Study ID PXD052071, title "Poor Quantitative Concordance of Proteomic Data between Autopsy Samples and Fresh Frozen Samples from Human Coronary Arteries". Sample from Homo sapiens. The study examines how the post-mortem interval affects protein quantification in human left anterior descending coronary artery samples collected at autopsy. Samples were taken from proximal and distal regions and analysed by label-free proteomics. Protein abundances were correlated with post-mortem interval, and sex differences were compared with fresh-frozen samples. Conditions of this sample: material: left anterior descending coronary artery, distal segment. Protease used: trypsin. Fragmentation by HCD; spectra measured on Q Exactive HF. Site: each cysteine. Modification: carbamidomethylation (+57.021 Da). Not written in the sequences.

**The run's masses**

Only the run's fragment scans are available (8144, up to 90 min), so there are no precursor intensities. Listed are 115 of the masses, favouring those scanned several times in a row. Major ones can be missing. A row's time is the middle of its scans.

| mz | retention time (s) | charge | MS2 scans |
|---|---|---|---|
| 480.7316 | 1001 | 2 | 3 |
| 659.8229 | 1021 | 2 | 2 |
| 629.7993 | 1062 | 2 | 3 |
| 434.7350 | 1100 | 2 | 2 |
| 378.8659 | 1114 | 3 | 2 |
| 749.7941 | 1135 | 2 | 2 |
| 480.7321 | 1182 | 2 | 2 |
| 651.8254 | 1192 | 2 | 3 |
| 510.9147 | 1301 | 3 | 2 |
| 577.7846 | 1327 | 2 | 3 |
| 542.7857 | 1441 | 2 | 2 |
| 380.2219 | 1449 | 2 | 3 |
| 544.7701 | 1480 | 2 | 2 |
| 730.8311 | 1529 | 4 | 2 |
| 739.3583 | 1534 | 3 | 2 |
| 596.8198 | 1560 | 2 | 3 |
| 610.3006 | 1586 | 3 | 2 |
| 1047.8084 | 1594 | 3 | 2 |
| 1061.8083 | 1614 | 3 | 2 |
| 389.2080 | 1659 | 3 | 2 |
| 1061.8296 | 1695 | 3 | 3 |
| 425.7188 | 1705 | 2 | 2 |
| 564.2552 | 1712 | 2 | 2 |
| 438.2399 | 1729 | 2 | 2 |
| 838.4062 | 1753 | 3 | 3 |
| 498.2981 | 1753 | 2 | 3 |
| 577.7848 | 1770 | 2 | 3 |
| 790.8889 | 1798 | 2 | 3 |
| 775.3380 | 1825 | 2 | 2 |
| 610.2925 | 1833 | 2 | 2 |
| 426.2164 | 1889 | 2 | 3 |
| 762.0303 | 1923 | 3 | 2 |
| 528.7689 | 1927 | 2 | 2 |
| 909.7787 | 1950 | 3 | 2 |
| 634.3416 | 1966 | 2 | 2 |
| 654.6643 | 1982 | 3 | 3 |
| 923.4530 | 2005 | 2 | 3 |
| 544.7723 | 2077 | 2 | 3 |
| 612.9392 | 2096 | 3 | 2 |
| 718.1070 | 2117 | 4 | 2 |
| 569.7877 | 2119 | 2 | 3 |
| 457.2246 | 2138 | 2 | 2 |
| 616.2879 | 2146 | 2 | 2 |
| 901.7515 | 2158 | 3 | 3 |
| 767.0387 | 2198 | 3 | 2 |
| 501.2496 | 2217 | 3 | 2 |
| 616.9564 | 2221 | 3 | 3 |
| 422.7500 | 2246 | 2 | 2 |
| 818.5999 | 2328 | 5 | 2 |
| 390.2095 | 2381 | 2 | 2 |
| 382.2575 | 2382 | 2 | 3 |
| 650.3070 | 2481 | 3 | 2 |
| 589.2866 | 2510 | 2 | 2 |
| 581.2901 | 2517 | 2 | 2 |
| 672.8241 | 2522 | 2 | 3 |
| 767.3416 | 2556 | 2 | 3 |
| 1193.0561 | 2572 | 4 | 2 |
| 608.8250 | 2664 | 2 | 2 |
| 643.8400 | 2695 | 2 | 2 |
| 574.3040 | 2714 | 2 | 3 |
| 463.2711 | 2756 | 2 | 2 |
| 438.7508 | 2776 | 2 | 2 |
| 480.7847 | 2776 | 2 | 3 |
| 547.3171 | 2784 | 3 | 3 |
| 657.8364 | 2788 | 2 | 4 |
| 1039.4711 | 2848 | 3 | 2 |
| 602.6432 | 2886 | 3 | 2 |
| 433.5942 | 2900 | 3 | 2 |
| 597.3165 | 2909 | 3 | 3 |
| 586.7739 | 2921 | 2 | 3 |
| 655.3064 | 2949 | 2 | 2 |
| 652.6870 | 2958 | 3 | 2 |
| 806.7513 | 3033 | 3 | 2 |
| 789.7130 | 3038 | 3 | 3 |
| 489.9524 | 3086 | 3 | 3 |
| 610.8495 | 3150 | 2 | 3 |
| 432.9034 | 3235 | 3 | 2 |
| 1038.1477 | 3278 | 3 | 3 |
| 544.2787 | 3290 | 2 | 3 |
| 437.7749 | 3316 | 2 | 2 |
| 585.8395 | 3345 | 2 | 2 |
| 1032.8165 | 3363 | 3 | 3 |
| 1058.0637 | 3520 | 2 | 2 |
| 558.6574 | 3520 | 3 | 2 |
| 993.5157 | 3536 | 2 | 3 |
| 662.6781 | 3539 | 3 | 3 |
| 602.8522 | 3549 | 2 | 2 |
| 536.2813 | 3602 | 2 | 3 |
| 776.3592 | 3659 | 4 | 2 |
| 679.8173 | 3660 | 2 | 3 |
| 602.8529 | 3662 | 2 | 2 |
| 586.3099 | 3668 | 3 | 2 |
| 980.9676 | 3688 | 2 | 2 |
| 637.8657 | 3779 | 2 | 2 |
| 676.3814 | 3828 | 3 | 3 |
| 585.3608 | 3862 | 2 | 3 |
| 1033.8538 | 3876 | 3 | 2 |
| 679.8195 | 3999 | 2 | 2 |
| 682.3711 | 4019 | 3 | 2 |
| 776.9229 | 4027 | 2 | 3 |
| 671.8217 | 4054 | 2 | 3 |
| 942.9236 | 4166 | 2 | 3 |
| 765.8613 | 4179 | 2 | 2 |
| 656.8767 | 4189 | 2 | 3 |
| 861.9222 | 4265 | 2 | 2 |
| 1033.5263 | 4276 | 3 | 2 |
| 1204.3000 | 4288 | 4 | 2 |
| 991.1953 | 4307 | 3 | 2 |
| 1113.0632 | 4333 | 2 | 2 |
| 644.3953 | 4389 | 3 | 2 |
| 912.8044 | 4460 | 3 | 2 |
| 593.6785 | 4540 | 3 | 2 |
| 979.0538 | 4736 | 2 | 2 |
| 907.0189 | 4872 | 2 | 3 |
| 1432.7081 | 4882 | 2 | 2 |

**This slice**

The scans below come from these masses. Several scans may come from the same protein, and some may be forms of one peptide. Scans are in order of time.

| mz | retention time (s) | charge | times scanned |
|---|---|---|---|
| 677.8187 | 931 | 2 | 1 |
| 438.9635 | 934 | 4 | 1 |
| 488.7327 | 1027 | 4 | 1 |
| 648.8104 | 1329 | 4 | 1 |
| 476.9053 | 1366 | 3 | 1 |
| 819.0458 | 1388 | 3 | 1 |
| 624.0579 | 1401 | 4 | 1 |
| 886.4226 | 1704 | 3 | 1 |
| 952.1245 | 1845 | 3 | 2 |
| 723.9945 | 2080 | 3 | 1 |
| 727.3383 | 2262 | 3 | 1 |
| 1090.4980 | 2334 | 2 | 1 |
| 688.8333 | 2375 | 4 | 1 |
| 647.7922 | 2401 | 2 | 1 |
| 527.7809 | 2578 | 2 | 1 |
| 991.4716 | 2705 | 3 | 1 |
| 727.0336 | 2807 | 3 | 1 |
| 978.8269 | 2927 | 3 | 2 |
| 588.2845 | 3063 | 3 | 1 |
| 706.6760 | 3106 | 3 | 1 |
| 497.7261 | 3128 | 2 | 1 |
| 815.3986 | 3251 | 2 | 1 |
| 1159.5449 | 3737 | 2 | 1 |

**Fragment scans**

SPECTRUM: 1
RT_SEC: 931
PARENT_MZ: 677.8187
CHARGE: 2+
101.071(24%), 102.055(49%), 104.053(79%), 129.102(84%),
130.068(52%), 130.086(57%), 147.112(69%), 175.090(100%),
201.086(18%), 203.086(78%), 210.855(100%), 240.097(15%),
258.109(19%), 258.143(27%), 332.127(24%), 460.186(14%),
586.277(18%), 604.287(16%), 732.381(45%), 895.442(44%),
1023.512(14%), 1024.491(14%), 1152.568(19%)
Fragment ions: 175.090 [a2+], 129.102 [y1-H2O+], 104.053 [immonium M], 203.086 [b2+], 147.112 [y1+], 130.086 [y1-NH3+], 102.055 [immonium E], 732.381 [y6+], 895.442 [y7+], 258.143 [y2-H2O+], 101.071 [immonium Q], 332.127 [b3+], 258.109 [int(EQ)], 1152.568 [y9+], 201.086 [int(AE)], 586.277 [y5-H2O+], 604.287 [y5+], 240.097 [int(EQ-H2O)], 460.186 [b4+], 1023.512 [y8+]
Best match: MAEQYKEQAEK [confident, 99%]
Protein: Myosin-11 (MYH11, P35749)

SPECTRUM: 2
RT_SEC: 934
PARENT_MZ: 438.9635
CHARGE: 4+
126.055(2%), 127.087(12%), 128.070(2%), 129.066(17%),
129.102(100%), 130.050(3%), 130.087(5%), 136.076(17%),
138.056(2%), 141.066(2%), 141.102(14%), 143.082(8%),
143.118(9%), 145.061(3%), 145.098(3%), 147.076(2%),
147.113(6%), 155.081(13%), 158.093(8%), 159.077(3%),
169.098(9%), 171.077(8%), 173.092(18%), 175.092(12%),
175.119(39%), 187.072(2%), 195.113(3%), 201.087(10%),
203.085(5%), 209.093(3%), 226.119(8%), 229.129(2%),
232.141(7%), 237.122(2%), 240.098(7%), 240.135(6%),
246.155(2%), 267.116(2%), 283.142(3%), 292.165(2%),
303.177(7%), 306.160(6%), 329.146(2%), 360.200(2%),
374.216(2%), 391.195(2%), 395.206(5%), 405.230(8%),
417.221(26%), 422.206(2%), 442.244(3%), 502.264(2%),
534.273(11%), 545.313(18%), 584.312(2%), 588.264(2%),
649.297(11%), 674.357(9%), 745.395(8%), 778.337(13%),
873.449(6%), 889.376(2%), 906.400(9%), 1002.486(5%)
Relative to scan 1, this peptide measures about 398.20 Da heavier. Recurring here: that scan's b2+. Shifted by that mass: scan 1's y1+ to 545.313 (y5+ here), y5+ to 1002.486 (y9+ here).
Fragment ions: 175.119 [y1+], 417.221 [y4+], 545.313 [y5+], 136.076 [immonium Y], 175.092 [a2+], 674.357 [y6+], 158.093 [y1-NH3+], 745.395 [y7+], 873.449 [y8+], 203.085 [b2+], 1002.486 [y9+], 360.200 [y3+], 229.129 [y2-NH3+], 246.155 [y2+], 329.146 [int(AEQ)]
Best match: MAEQYKEQAEKGNAR [confident, 99%]
Protein: Myosin-11 (MYH11, P35749)

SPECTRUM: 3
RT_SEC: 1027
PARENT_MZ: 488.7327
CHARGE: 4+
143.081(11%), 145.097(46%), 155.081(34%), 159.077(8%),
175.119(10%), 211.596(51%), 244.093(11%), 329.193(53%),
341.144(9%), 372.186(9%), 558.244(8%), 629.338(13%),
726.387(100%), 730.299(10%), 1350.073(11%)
Fragment ions: no assignments
Best match: unknown

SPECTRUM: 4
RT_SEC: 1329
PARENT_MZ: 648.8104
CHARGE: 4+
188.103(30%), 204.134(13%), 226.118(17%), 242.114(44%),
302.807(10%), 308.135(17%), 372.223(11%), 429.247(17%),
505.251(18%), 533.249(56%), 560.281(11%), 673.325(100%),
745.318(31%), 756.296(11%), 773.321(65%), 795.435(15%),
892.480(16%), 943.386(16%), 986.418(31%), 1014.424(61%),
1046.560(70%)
Fragment ions: 1046.560 [y12+], 773.321 [b8+], 1014.424 [b11+], 533.249 [int(P[Oxidation]GAPGH)], 242.114 [int(P[Oxidation]GA)], 745.318 [a8+], 429.247 [y5+], 226.118 [int(GAP)], 892.480 [y10+], 943.386 [b10+], 795.435 [y9+], 204.134 [y2+], 372.223 [y4+], 756.296 [b8-NH3+]
Best match: GDRGENGSP[Oxidation]GAP[Oxidation]GAPGHPGPP[Oxidation]GPVGPAGK [unlikely, 20%]; or GDRGENGSP[Oxidation]GAPGAP[Oxidation]GHPGPP[Oxidation]GPVGPAGK [unlikely, 20%]; or another sequence or form [possible, 60%]
Protein: Collagen alpha-1(III) chain (COL3A1, P02461), if the peptide is right

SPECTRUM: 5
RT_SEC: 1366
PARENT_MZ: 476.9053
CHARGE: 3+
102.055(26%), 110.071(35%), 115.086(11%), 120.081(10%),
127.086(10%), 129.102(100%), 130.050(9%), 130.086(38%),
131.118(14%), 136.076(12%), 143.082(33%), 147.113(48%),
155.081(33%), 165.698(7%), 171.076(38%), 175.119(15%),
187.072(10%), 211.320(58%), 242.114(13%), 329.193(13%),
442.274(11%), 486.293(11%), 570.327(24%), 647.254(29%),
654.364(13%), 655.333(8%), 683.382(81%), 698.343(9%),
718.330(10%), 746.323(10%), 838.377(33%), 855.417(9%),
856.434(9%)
Fragment ions: 683.382 [y7+], 647.254 [b7+], 570.327 [y6+], 175.119 [y1+], 242.114 [int(P[Oxidation]GA)], 329.193 [y3+], 442.274 [y4+], 718.330 [a8+], 746.323 [b8+]
Best match: GDRGM[Oxidation]GGVP[Oxidation]GALGPR [possible, 40%]; or another sequence or form [possible, 60%]
Protein: Collagen alpha-1(VIII) chain (COL8A1, P27658), if the peptide is right

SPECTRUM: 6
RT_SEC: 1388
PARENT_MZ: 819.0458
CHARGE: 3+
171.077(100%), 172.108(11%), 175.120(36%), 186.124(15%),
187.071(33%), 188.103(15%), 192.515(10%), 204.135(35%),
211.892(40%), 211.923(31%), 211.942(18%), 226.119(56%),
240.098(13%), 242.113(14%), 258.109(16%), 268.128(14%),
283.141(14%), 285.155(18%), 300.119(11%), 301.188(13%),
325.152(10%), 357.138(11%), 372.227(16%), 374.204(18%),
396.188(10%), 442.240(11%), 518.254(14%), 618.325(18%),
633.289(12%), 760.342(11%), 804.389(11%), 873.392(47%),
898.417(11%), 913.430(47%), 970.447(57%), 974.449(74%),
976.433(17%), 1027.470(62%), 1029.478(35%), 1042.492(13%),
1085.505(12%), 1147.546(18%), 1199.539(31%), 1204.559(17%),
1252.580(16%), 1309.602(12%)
Fragment ions: 204.135 [y2+], 187.071 [b2+], 1199.539 [y26++], 374.204 [y4+], 186.124 [y2-H2O+], 518.254 [y6+], 1085.505 [y12+], 357.138 [b4+], 898.417 [y10-NH3+], 300.119 [b3+]
Best match: GEP[Oxidation]GPQGHAGAQGPP[Oxidation]GP[Oxidation]P[Oxidation]GINGSP[Oxidation]GGK [unlikely, 20%]; or GEP[Oxidation]GP[Oxidation]QGHAGAQGPP[Oxidation]GPP[Oxidation]GINGSP[Oxidation]GGK [unlikely, 5%]; or GEP[Oxidation]GPQGHAGAQGP[Oxidation]P[Oxidation]GPP[Oxidation]GINGSP[Oxidation]GGK [unlikely, 5%]; or another sequence or form [likely, 70%]
Protein: Collagen alpha-1(III) chain (COL3A1, P02461), if the peptide is right

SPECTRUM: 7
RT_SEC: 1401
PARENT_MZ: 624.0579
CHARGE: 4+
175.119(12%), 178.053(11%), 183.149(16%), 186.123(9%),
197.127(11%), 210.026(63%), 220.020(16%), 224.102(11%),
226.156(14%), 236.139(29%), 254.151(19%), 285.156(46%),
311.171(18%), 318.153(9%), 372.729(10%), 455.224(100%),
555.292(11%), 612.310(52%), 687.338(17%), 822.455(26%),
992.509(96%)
Fragment ions: 992.509 [y10+], 612.310 [y6+], 236.139 [b3-H2O+], 822.455 [y8+], 254.151 [b3+], 311.171 [b4+], 226.156 [a3+], 175.119 [y1+], 197.127 [int(PV)], 555.292 [y5+], 186.123 [int(GK)]
Best match: GPVGPSGPP[Oxidation]GKDGTSGHP[Oxidation]GPIGP[Oxidation]P[Oxidation]GPR [unlikely, 30%]; or another sequence or form [likely, 70%]
Protein: Collagen alpha-1(III) chain (COL3A1, P02461), if the peptide is right

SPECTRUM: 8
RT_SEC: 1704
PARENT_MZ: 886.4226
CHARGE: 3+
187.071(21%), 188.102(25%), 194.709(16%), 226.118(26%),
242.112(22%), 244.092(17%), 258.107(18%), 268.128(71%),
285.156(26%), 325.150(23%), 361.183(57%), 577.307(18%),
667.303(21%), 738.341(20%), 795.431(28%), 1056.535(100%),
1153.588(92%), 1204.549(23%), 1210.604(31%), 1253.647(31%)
Fragment ions: 1056.535 [y10+], 1153.588 [y11+], 268.128 [int(GPP[Oxidation])], 361.183 [y3+], 1210.604 [y12+], 226.118 [int(GPA)], 285.156 [int(QGV)], 325.150 [int(GGPP[Oxidation])], 242.112 [int(P[Oxidation]Q)], 667.303 [b8+], 187.071 [b2+], 738.341 [b9+], 577.307 [y11++], 244.092 [b3+]
Best match: GEGGPP[Oxidation]GVAGP[Oxidation]P[Oxidation]GGSGPAGPP[Oxidation]GP[Oxidation]QGVKGER [unlikely, 15%]; or GEGGPP[Oxidation]GVAGPP[Oxidation]GGSGP[Oxidation]AGPP[Oxidation]GP[Oxidation]QGVKGER [unlikely, 15%]; or another sequence or form [likely, 70%]
Protein: Collagen alpha-1(III) chain (COL3A1, P02461), if the peptide is right

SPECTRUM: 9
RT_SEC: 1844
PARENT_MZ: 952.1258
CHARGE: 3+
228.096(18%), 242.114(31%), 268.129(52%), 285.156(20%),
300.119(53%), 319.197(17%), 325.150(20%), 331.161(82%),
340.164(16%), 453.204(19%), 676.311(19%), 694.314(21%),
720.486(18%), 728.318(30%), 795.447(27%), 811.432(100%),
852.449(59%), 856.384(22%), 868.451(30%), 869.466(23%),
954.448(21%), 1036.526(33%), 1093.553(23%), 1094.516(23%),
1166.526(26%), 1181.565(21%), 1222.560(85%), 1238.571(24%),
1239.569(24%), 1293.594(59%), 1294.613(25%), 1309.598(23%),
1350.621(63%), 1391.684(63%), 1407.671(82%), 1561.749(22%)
Fragment ions: 811.432 [y8+], 1222.560 [b14+], 1407.671 [y16+], 1350.621 [b16+], 1293.594 [b15+], 300.119 [int(P[Oxidation]GE)], 268.129 [int(GPP[Oxidation])], 1036.526 [y11+], 242.114 [b3+], 868.451 [y9+], 1294.613 [y15+], 1093.553 [y12+], 1561.749 [y18+], 856.384 [b10+], 285.156 [int(QGV)], 325.150 [int(GGPP[Oxidation])], 453.204 [int(P[Oxidation]GPQG)], 228.096 [int(P[Oxidation]GG)]
Best match: GAP[Oxidation]GEKGEGGPP[Oxidation]GVAGPP[Oxidation]GGSGPAGP[Oxidation]P[Oxidation]GPQGVK [unlikely, 15%]; or GAP[Oxidation]GEKGEGGPP[Oxidation]GVAGPP[Oxidation]GGSGPAGPP[Oxidation]GP[Oxidation]QGVK [unlikely, 15%]; or another sequence or form [likely, 70%]
Protein: Collagen alpha-1(III) chain (COL3A1, P02461), if the peptide is right

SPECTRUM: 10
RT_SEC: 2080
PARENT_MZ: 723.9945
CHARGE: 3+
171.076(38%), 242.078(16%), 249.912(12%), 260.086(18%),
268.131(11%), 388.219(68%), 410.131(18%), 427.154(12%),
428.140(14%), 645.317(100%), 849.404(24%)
Fragment ions: 645.317 [y7+], 388.219 [y4+], 171.076 [int(P[Oxidation]G)], 849.404 [y9+], 260.086 [b3+], 242.078 [b3-H2O+], 428.140 [b5-NH3+], 427.154 [b5-H2O+], 268.131 [int(P[Oxidation]GP)]
Best match: GSDGQP[Oxidation]GPP[Oxidation]GPP[Oxidation]GTAGFP[Oxidation]GSP[Oxidation]GAK [unlikely, 30%]; or another sequence or form [likely, 70%]
Protein: Collagen alpha-1(III) chain (COL3A1, P02461), if the peptide is right

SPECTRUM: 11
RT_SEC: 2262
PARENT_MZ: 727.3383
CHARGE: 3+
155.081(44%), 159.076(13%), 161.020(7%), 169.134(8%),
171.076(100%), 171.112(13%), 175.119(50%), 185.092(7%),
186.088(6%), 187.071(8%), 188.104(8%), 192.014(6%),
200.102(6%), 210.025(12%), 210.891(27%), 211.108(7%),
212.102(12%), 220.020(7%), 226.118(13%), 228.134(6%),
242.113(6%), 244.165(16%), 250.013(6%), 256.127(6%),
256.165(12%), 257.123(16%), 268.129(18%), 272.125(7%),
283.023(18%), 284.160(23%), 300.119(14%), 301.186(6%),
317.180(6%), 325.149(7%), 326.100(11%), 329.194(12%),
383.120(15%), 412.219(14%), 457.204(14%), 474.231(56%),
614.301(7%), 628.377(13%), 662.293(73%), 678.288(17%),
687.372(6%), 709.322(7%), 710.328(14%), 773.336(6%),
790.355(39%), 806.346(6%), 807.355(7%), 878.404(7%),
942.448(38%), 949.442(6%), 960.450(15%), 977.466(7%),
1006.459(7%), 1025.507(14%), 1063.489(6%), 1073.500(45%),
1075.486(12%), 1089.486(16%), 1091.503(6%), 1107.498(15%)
Fragment ions: 171.076 [int(GP[Oxidation])], 662.293 [y6+], 474.231 [y4+], 175.119 [y1+], 1073.500 [y10+], 155.081 [int(GP)], 790.355 [y7+], 942.448 [y9-H2O+], 284.160 [int(P[Oxidation]GL)], 268.129 [int(P[Oxidation]GP)], 257.123 [b4+], 1089.486 [b14-H2O+], 1107.498 [b14+], 960.450 [y9+], 457.204 [y4-NH3+], 412.219 [int(P[Oxidation]GLQ)], 300.119 [int(P[Oxidation]GE)], 159.076 [int(GT)], 171.112 [int(GL)], 187.071 [int(GE)], 878.404 [b11+], 1006.459 [b13+], 272.125 [int(GTP[Oxidation])], 211.108 [int(PP[Oxidation])], 325.149 [int(GPP[Oxidation]G)], 807.355 [b10+], 242.113 [int(AGP[Oxidation])], 200.102 [b3+], 773.336 [y7-NH3+], 186.088 [int(QG)], 949.442 [b12+]
Best match: GAAGP[Oxidation]P[Oxidation]GPP[Oxidation]GAAGTP[Oxidation]GLQGMP[Oxidation]GER [unlikely, 35%]; or GAAGPP[Oxidation]GP[Oxidation]P[Oxidation]GAAGTP[Oxidation]GLQGMP[Oxidation]GER [unlikely, 30%]; or another sequence or form [unlikely, 35%]
Protein: Collagen alpha-1(III) chain (COL3A1, P02461), if the peptide is right

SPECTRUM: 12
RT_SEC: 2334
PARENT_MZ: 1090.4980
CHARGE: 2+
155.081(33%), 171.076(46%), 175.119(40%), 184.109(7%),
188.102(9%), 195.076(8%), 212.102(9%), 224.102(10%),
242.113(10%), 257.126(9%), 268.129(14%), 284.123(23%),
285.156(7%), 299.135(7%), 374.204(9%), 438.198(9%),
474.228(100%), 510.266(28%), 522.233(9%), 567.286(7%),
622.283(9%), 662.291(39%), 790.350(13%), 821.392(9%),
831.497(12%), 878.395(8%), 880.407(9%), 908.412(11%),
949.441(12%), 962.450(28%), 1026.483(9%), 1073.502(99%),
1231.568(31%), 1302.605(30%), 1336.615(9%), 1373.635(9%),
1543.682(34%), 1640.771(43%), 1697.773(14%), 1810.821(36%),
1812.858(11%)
Fragment ions: 474.228 [y4+], 1073.502 [y10+], 171.076 [int(GP[Oxidation])], 1640.771 [y17+], 175.119 [y1+], 662.291 [y6+], 1810.821 [y19+], 155.081 [int(GP)], 1231.568 [y12+], 1302.605 [y13+], 962.450 [y20++], 284.123 [int(GP[Oxidation]P[Oxidation])], 268.129 [int(P[Oxidation]GP)], 1697.773 [y18+], 790.350 [y7+], 949.441 [b12+], 242.113 [int(AGP[Oxidation])], 1026.483 [y22++], 438.198 [int(P[Oxidation]GPP[Oxidation]G)], 522.233 [b7-H2O+], 1373.635 [y14+], 257.126 [b4+], 878.395 [b11+]
Best match: GAAGP[Oxidation]P[Oxidation]GPP[Oxidation]GAAGTP[Oxidation]GLQGMP[Oxidation]GER [unlikely, 35%]; or another sequence or form [likely, 65%]
Protein: Collagen alpha-1(III) chain (COL3A1, P02461), if the peptide is right

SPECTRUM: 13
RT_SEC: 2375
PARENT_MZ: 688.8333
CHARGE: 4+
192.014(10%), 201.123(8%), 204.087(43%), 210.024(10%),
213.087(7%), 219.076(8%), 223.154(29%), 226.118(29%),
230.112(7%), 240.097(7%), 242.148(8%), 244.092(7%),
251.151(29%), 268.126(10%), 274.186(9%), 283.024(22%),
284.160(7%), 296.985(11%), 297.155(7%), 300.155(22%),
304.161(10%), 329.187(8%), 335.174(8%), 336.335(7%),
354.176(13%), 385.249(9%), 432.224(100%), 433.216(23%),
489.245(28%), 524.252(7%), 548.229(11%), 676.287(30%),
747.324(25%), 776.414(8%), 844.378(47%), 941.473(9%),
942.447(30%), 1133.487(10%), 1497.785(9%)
Fragment ions: 844.378 [y7+], 676.287 [y5+], 747.324 [y6+], 433.216 [int(PPHT)], 300.155 [b3+], 548.229 [y4+], 1133.487 [y10+], 304.161 [y2+], 297.155 [int(PAQ)], 284.160 [int(VSP)]
Best match: IGEIKEETTVSPPHTSMAPAQDEER [probable, 90%]
Protein: Kininogen-1 (KNG1, P01042)

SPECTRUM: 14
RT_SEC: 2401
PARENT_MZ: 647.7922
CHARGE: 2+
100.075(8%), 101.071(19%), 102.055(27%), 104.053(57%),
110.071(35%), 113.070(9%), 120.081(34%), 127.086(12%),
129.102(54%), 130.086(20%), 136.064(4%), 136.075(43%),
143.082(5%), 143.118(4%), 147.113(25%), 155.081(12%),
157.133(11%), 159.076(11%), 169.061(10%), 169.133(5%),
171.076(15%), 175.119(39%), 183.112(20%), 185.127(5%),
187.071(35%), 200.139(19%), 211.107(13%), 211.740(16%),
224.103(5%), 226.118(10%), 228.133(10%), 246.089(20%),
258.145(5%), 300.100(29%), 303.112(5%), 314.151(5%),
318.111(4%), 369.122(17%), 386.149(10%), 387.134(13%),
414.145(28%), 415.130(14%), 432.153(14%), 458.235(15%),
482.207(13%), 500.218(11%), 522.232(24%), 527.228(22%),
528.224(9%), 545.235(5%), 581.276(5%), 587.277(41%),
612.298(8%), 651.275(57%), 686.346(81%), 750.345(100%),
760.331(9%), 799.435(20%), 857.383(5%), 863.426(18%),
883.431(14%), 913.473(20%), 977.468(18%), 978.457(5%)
Fragment ions: 750.345 [y6+], 686.346 [y6-CH4SO+], 651.275 [y5+], 104.053 [immonium M], 587.277 [y5-CH4SO+], 175.119 [y1+], 187.071 [b2+], 300.100 [b3-H2O+], 414.145 [b4-H2O+], 102.055 [a1+], 522.232 [y4+], 527.228 [b5-H2O+], 246.089 [int(MN)], 913.473 [y8-CH4SO+], 200.139 [int(NI-CO)], 863.426 [y7+], 977.468 [y8+], 458.235 [y4-CH4SO+], 415.130 [b4-NH3+], 432.153 [b4+], 159.076 [a2+], 169.061 [b2-H2O+], 228.133 [int(NI)], 303.112 [int(GMN)], 545.235 [b5+], 318.111 [b3+]
Best match: EGMNIVEAM[Oxidation]ER [confident, 99%]
Protein: Peptidyl-prolyl cis-trans isomerase A (PPIA, P62937)

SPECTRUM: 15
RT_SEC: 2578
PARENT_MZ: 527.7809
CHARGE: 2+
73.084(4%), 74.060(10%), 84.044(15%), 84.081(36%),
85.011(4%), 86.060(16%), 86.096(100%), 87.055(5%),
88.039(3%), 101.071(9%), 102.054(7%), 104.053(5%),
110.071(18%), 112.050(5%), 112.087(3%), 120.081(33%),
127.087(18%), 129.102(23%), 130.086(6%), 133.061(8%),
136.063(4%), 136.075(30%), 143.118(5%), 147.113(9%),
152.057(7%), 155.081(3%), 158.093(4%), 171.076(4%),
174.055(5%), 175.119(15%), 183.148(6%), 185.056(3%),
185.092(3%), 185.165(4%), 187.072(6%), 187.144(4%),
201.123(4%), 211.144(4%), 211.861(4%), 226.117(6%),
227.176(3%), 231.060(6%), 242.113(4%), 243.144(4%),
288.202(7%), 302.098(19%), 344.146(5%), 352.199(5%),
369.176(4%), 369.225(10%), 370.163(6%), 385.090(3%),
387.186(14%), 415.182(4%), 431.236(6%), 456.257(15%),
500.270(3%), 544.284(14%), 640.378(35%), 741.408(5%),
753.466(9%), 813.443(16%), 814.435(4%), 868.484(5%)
Fragment ions: 86.096 [immonium L/I], 640.378 [y6+], 302.098 [b3+], 456.257 [y4+], 175.119 [y1+], 387.186 [a4+], 369.225 [y3+], 753.466 [y7+], 187.072 [b2+], 352.199 [y3-NH3+], 344.146 [int(DDI)], 868.484 [y8+], 415.182 [b4+], 158.093 [y1-NH3+], 88.039 [immonium D], 112.087 [immonium R-NH3]
Best match: ADDILASPPR [confident, 99%]
Protein: Collagen alpha-1(XVIII) chain (COL18A1, P39060)

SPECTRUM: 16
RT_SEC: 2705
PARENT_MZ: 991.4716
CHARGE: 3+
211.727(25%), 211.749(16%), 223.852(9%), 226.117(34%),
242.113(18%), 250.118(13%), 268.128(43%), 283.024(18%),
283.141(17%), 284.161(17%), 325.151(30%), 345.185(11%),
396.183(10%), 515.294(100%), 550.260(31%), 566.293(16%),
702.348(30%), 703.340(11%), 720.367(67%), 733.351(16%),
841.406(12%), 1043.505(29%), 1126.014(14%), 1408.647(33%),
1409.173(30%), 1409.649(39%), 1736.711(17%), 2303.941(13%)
Fragment ions: 515.294 [y5+], 720.367 [b8+], 268.128 [b3+], 226.117 [int(PQ)], 550.260 [b6+], 702.348 [b8-H2O+], 325.151 [b4+], 1043.505 [b23++], 283.141 [int(GPQ)], 284.161 [int(GLP[Oxidation])], 733.351 [y15-H2O++], 566.293 [int(P[Oxidation]GPQGL)], 250.118 [b3-H2O+], 703.340 [b8-NH3+], 345.185 [y3+]
Best match: GPP[Oxidation]GPQGLP[Oxidation]GLAGTAGEPGRDGNP[Oxidation]GSDGLP[Oxidation]GR [unlikely, 20%]; or GPP[Oxidation]GPQGLPGLAGTAGEP[Oxidation]GRDGNP[Oxidation]GSDGLP[Oxidation]GR [unlikely, 15%]; or another sequence or form [likely, 65%]
Protein: Collagen alpha-1(III) chain (COL3A1, P02461), if the peptide is right

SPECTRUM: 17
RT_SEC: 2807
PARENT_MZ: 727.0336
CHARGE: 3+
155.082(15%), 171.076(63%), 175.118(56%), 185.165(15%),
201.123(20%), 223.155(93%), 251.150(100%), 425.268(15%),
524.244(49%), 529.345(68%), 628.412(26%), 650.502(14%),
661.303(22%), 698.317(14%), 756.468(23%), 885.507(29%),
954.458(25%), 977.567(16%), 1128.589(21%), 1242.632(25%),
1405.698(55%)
Fragment ions: 251.150 [b2+], 223.155 [a2+], 529.345 [y5+], 175.118 [y1+], 1405.698 [y12+], 524.244 [b5+], 885.507 [y8+], 628.412 [y6+], 1242.632 [y11+], 756.468 [y7+], 661.303 [b6+], 1128.589 [y10+]
Best match: HIDSAHLYNNEEQVGLAIR [confident, 99%]
Protein: Aldo-keto reductase family 1 member C3 (AKR1C3, P42330) (or a close relative)

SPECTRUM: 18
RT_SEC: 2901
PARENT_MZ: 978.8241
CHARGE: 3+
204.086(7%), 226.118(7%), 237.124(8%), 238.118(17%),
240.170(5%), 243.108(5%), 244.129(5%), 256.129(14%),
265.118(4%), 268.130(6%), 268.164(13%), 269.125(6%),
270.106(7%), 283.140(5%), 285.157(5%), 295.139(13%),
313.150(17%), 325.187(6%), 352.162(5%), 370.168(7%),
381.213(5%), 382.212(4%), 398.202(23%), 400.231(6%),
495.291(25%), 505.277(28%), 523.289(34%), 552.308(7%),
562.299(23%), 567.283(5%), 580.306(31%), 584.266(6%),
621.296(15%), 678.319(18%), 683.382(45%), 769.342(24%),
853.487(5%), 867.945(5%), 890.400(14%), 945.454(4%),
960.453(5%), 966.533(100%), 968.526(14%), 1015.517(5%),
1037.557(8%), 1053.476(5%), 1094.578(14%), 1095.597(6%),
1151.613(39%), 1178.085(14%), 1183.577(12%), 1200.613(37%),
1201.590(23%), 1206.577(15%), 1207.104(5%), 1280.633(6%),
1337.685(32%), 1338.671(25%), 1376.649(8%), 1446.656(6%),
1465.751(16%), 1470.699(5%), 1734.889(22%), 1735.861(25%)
Fragment ions: 966.533 [y10+], 683.382 [y7+], 1151.613 [y13+], 1200.613 [b14+], 523.289 [b6+], 1337.685 [y15+], 580.306 [b7+], 505.277 [b6-H2O+], 495.291 [a6+], 398.202 [int(PGDK)], 562.299 [b7-H2O+], 1734.889 [y19+], 238.118 [b3-H2O+], 313.150 [b4+], 1465.751 [y16+], 1206.577 [y27++], 256.129 [b3+], 1094.578 [y12+], 1178.085 [y26++], 268.164 [int(GPI)], 295.139 [b4-H2O+], 1183.577 [b14-NH3+], 1037.557 [y11+], 226.118 [int(QP)], 270.106 [int(PGD)], 325.187 [int(GPIG)], 584.266 [int(PGDKGE)], 268.130 [int(GPP[Oxidation])], 1280.633 [b15-NH3+], 400.231 [y4+], 244.129 [int(DK)], 285.157 [a4+], 867.945 [y19++], 1015.517 [b12+], 853.487 [y9+], 381.213 [int(IGPP[Oxidation])], 283.140 [int(GQP)]
Best match: GPTGPIGPP[Oxidation]GPAGQPGDKGEGGAP[Oxidation]GLP[Oxidation]GIAGPR [unlikely, 35%]; or another sequence or form [likely, 65%]
Protein: Collagen alpha-1(III) chain (COL3A1, P02461), if the peptide is right

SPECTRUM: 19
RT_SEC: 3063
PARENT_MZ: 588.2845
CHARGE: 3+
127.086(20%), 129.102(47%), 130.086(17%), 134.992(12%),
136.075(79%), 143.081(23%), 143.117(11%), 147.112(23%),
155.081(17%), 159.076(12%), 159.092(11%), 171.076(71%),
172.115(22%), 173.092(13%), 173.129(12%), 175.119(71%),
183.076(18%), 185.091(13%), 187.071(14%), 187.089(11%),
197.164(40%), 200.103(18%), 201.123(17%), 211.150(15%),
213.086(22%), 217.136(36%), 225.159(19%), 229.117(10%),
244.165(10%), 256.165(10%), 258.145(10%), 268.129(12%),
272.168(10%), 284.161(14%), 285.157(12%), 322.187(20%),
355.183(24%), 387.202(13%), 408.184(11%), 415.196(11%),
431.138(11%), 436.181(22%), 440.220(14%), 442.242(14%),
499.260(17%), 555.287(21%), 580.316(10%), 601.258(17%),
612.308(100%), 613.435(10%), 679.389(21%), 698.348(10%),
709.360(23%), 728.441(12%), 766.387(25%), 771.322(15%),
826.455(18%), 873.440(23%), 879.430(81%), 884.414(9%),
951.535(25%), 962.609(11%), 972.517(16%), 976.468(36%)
Fragment ions: 612.308 [y6+], 879.430 [y9+], 175.119 [y1+], 766.387 [y8+], 355.183 [y7++], 709.360 [y7+], 436.181 [b5-H2O+], 601.258 [b6+], 499.260 [y5+], 771.322 [b8+], 442.242 [y4+], 187.071 [b2+], 284.161 [int(P[Oxidation]GL)], 440.220 [y9++], 268.129 [int(GPP[Oxidation])], 159.076 [a2+], 415.196 [int(PP[Oxidation]GF)], 884.414 [b9+]
Best match: EGPP[Oxidation]GFP[Oxidation]GLP[Oxidation]GPP[Oxidation]GPP[Oxidation]GR [likely, 65%]; or another sequence or form [unlikely, 35%]
Protein: Collagen alpha-1(XVIII) chain (COL18A1, P39060), if the peptide is right

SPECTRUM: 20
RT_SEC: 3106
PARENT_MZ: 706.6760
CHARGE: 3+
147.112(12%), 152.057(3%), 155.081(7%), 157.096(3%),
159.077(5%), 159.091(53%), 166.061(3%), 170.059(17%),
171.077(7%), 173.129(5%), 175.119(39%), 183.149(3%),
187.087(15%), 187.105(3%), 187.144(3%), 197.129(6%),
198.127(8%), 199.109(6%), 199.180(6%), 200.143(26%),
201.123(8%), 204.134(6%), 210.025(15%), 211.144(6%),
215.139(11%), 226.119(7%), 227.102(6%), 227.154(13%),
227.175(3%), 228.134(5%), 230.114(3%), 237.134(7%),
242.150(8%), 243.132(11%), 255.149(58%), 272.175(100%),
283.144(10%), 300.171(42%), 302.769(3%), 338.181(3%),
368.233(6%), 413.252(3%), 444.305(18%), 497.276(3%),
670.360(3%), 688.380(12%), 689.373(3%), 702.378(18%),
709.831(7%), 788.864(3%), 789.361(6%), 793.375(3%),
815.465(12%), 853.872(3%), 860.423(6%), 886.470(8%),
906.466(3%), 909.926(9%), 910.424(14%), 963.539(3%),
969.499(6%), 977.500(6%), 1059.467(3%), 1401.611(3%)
Fragment ions: 272.175 [a2+], 159.091 [immonium W], 300.171 [b2+], 175.119 [y1+], 444.305 [y3+], 910.424 [y17++ 13C], 688.380 [y5+], 243.132 [int(LE)], 215.139 [int(LE-CO)], 909.926 [y17++], 709.831 [y13++], 199.180 [int(LL-CO)], 860.423 [y7+], 789.361 [y15++ 13C], 199.109 [int(TP)], 159.077 [int(GT)], 227.175 [int(LL)], 788.864 [y15++], 1059.467 [y9-NH3+], 413.252 [b3+], 670.360 [y5-H2O+], 1401.611 [y13-NH3+]
Best match: WLLEGTPSSASEGDEDLRR [probable, 90%]
Protein: Paralemmin-1 (PALM, O75781)

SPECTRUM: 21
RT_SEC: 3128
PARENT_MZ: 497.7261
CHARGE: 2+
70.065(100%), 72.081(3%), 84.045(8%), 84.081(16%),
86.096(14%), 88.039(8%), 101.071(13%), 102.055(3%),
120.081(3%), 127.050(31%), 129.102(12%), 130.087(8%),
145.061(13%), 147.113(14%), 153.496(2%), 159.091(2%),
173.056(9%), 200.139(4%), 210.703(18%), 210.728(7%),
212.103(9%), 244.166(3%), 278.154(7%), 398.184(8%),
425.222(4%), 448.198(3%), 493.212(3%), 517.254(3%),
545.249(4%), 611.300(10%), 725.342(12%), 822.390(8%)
Fragment ions: 70.065 [immonium P], 84.081 [immonium K-NH3], 147.113 [y1+], 145.061 [a2+], 129.102 [y1-H2O+], 725.342 [y5+], 611.300 [y4+], 173.056 [b2+], 212.103 [int(PN)], 822.390 [y6+], 130.087 [y1-NH3+], 398.184 [int(PNW)], 88.039 [immonium D], 278.154 [y2+], 425.222 [y3+], 545.249 [int(PNWF)], 120.081 [immonium F], 448.198 [int(NWF)], 159.091 [immonium W]
Best match: GDPNWFMK [confident, 99%]
Protein: Transgelin (TAGLN, Q01995)

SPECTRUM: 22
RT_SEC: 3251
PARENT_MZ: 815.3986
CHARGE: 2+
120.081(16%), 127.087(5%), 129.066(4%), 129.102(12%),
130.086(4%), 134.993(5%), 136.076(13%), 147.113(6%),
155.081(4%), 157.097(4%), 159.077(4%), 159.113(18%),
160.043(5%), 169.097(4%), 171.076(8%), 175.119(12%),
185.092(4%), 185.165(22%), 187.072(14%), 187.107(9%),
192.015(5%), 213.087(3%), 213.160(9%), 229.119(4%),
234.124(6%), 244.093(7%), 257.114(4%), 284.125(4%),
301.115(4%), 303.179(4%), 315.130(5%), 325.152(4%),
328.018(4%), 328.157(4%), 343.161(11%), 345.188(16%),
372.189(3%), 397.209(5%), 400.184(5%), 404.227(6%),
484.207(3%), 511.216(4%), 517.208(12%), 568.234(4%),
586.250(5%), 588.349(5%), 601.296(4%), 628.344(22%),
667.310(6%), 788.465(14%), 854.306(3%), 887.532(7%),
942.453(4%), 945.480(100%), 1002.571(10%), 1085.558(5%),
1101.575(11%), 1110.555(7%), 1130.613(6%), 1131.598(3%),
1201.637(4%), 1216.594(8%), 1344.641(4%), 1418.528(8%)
Fragment ions: 945.480 [y9+], 628.344 [y6+], 120.081 [immonium F], 345.188 [y3+], 187.072 [b2+], 129.102 [int(VG-CO)], 175.119 [y1+], 343.161 [b4+], 1101.575 [y11+], 171.076 [int(P[Oxidation]G)], 1216.594 [y12+], 244.093 [int(GAD)], 667.310 [b8-H2O+], 397.209 [int(P[Oxidation]GLP[Oxidation])], 586.250 [b7+], 1344.641 [y14+], 129.066 [int(GA)], 157.097 [int(VG)], 511.216 [b6-H2O+], 229.119 [int(EV)], 325.152 [b4-H2O+], 301.115 [int(GADG)], 568.234 [b7-H2O+], 159.077 [a2+], 601.296 [int(P[Oxidation]GFP[Oxidation]GL)], 328.157 [y3-NH3+]
Best match: GEVGADGVP[Oxidation]GFP[Oxidation]GLP[Oxidation]GR [likely, 70%]; or another sequence or form [unlikely, 30%]
Protein: Collagen alpha-1(XVIII) chain (COL18A1, P39060), if the peptide is right

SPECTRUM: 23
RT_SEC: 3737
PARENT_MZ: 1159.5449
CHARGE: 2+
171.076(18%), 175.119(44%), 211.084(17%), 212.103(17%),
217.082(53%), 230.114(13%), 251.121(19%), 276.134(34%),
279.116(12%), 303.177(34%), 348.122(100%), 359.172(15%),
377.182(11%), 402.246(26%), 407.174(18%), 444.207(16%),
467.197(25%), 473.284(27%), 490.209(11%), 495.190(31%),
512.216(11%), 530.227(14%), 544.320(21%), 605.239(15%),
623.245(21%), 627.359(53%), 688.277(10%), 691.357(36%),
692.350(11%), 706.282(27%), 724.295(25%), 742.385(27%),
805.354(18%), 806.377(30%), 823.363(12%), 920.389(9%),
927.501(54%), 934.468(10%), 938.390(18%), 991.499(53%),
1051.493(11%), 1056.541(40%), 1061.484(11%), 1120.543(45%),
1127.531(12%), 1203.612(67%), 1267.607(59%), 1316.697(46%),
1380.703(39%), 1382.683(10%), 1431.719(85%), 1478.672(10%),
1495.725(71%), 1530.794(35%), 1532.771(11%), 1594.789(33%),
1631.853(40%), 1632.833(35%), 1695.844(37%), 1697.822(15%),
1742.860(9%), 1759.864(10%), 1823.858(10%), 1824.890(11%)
Fragment ions: 348.122 [b3+], 1431.719 [y13-CH4SO+], 1495.725 [y13+], 1203.612 [y11-CH4SO+], 1267.607 [y11+], 927.501 [y9-CH4SO+], 217.082 [b2+], 991.499 [y9+], 627.359 [y6-CH4SO+], 1316.697 [y12-CH4SO+], 1120.543 [y10+], 175.119 [y1+], 1056.541 [y10-CH4SO+], 1380.703 [y12+], 1695.844 [y15+], 691.357 [y6+], 1530.794 [y14-CH4SO+], 276.134 [int(FQ)], 303.177 [y2+], 1594.789 [y14+], 495.190 [b4+], 806.377 [y7+], 706.282 [b6-H2O+], 742.385 [y7-CH4SO+], 473.284 [y4+], 402.246 [y3+], 467.197 [a4+], 724.295 [b6+], 623.245 [b5+], 544.320 [y5+], 251.121 [int(MF-CO)], 407.174 [int(MFQ)], 938.390 [b8+], 805.354 [b7-H2O+], 212.103 [int(QT-H2O)], 444.207 [int(QTVD)], 359.172 [int(FQT-H2O)], 605.239 [b5-H2O+], 230.114 [int(QT)], 279.116 [int(MF)], 823.363 [b7+], 377.182 [int(FQT)], 934.468 [y8+], 920.389 [b8-H2O+]
Best match: TDMFQTVDLFEGKDM[Oxidation]AAVQR [confident, 99%]
Protein: Transgelin (TAGLN, Q01995)

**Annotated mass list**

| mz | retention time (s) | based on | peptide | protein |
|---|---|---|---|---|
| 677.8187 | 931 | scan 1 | MAEQYKEQAEK | MYH11 |
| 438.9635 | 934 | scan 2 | MAEQYKEQAEKGNAR | MYH11 |
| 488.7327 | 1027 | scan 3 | unknown | - |
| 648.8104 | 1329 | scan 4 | GDRGENGSP[Oxidation]GAP[Oxidation]GAPGHPGPP[Oxidation]GPVGPAGK (only a guess) | COL3A1, if the peptide is right |
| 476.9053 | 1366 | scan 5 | GDRGM[Oxidation]GGVP[Oxidation]GALGPR (only a guess) | COL8A1, if the peptide is right |
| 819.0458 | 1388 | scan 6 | GEP[Oxidation]GPQGHAGAQGPP[Oxidation]GP[Oxidation]P[Oxidation]GINGSP[Oxidation]GGK (only a guess) | COL3A1, if the peptide is right |
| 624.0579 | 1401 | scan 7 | GPVGPSGPP[Oxidation]GKDGTSGHP[Oxidation]GPIGP[Oxidation]P[Oxidation]GPR (only a guess) | COL3A1, if the peptide is right |
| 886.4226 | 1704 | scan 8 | GEGGPP[Oxidation]GVAGP[Oxidation]P[Oxidation]GGSGPAGPP[Oxidation]GP[Oxidation]QGVKGER (only a guess) | COL3A1, if the peptide is right |
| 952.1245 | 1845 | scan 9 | GAP[Oxidation]GEKGEGGPP[Oxidation]GVAGPP[Oxidation]GGSGPAGP[Oxidation]P[Oxidation]GPQGVK (only a guess) | COL3A1, if the peptide is right |
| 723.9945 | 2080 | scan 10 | GSDGQP[Oxidation]GPP[Oxidation]GPP[Oxidation]GTAGFP[Oxidation]GSP[Oxidation]GAK (only a guess) | COL3A1, if the peptide is right |
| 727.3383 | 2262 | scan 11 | GAAGP[Oxidation]P[Oxidation]GPP[Oxidation]GAAGTP[Oxidation]GLQGMP[Oxidation]GER (only a guess) | COL3A1, if the peptide is right |
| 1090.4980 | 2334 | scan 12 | GAAGP[Oxidation]P[Oxidation]GPP[Oxidation]GAAGTP[Oxidation]GLQGMP[Oxidation]GER (only a guess) | COL3A1, if the peptide is right |
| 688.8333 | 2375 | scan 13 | IGEIKEETTVSPPHTSMAPAQDEER | KNG1 |
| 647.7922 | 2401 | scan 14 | EGMNIVEAM[Oxidation]ER | PPIA |
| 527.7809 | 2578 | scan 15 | ADDILASPPR | COL18A1 |
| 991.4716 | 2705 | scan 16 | GPP[Oxidation]GPQGLP[Oxidation]GLAGTAGEPGRDGNP[Oxidation]GSDGLP[Oxidation]GR (only a guess) | COL3A1, if the peptide is right |
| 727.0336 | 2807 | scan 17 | HIDSAHLYNNEEQVGLAIR | AKR1C3 (or a close relative) |
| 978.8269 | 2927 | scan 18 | GPTGPIGPP[Oxidation]GPAGQPGDKGEGGAP[Oxidation]GLP[Oxidation]GIAGPR (only a guess) | COL3A1, if the peptide is right |
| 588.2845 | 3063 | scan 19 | EGPP[Oxidation]GFP[Oxidation]GLP[Oxidation]GPP[Oxidation]GPP[Oxidation]GR (uncertain) | COL18A1, if the peptide is right |
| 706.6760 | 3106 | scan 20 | WLLEGTPSSASEGDEDLRR | PALM |
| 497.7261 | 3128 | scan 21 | GDPNWFMK | TAGLN |
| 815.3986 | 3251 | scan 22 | GEVGADGVP[Oxidation]GFP[Oxidation]GLP[Oxidation]GR (uncertain) | COL18A1, if the peptide is right |
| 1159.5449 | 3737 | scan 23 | TDMFQTVDLFEGKDM[Oxidation]AAVQR | TAGLN |

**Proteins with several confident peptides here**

- Scans 1 and 2: 2 peptides of Myosin-11 (MYH11, P35749). These scans cover residues 1864-1878 of its 1972 residues.
- Scans 21 and 23: 2 peptides of Transgelin (TAGLN, Q01995). These scans cover residues 109-128 and 147-154 of its 201 residues.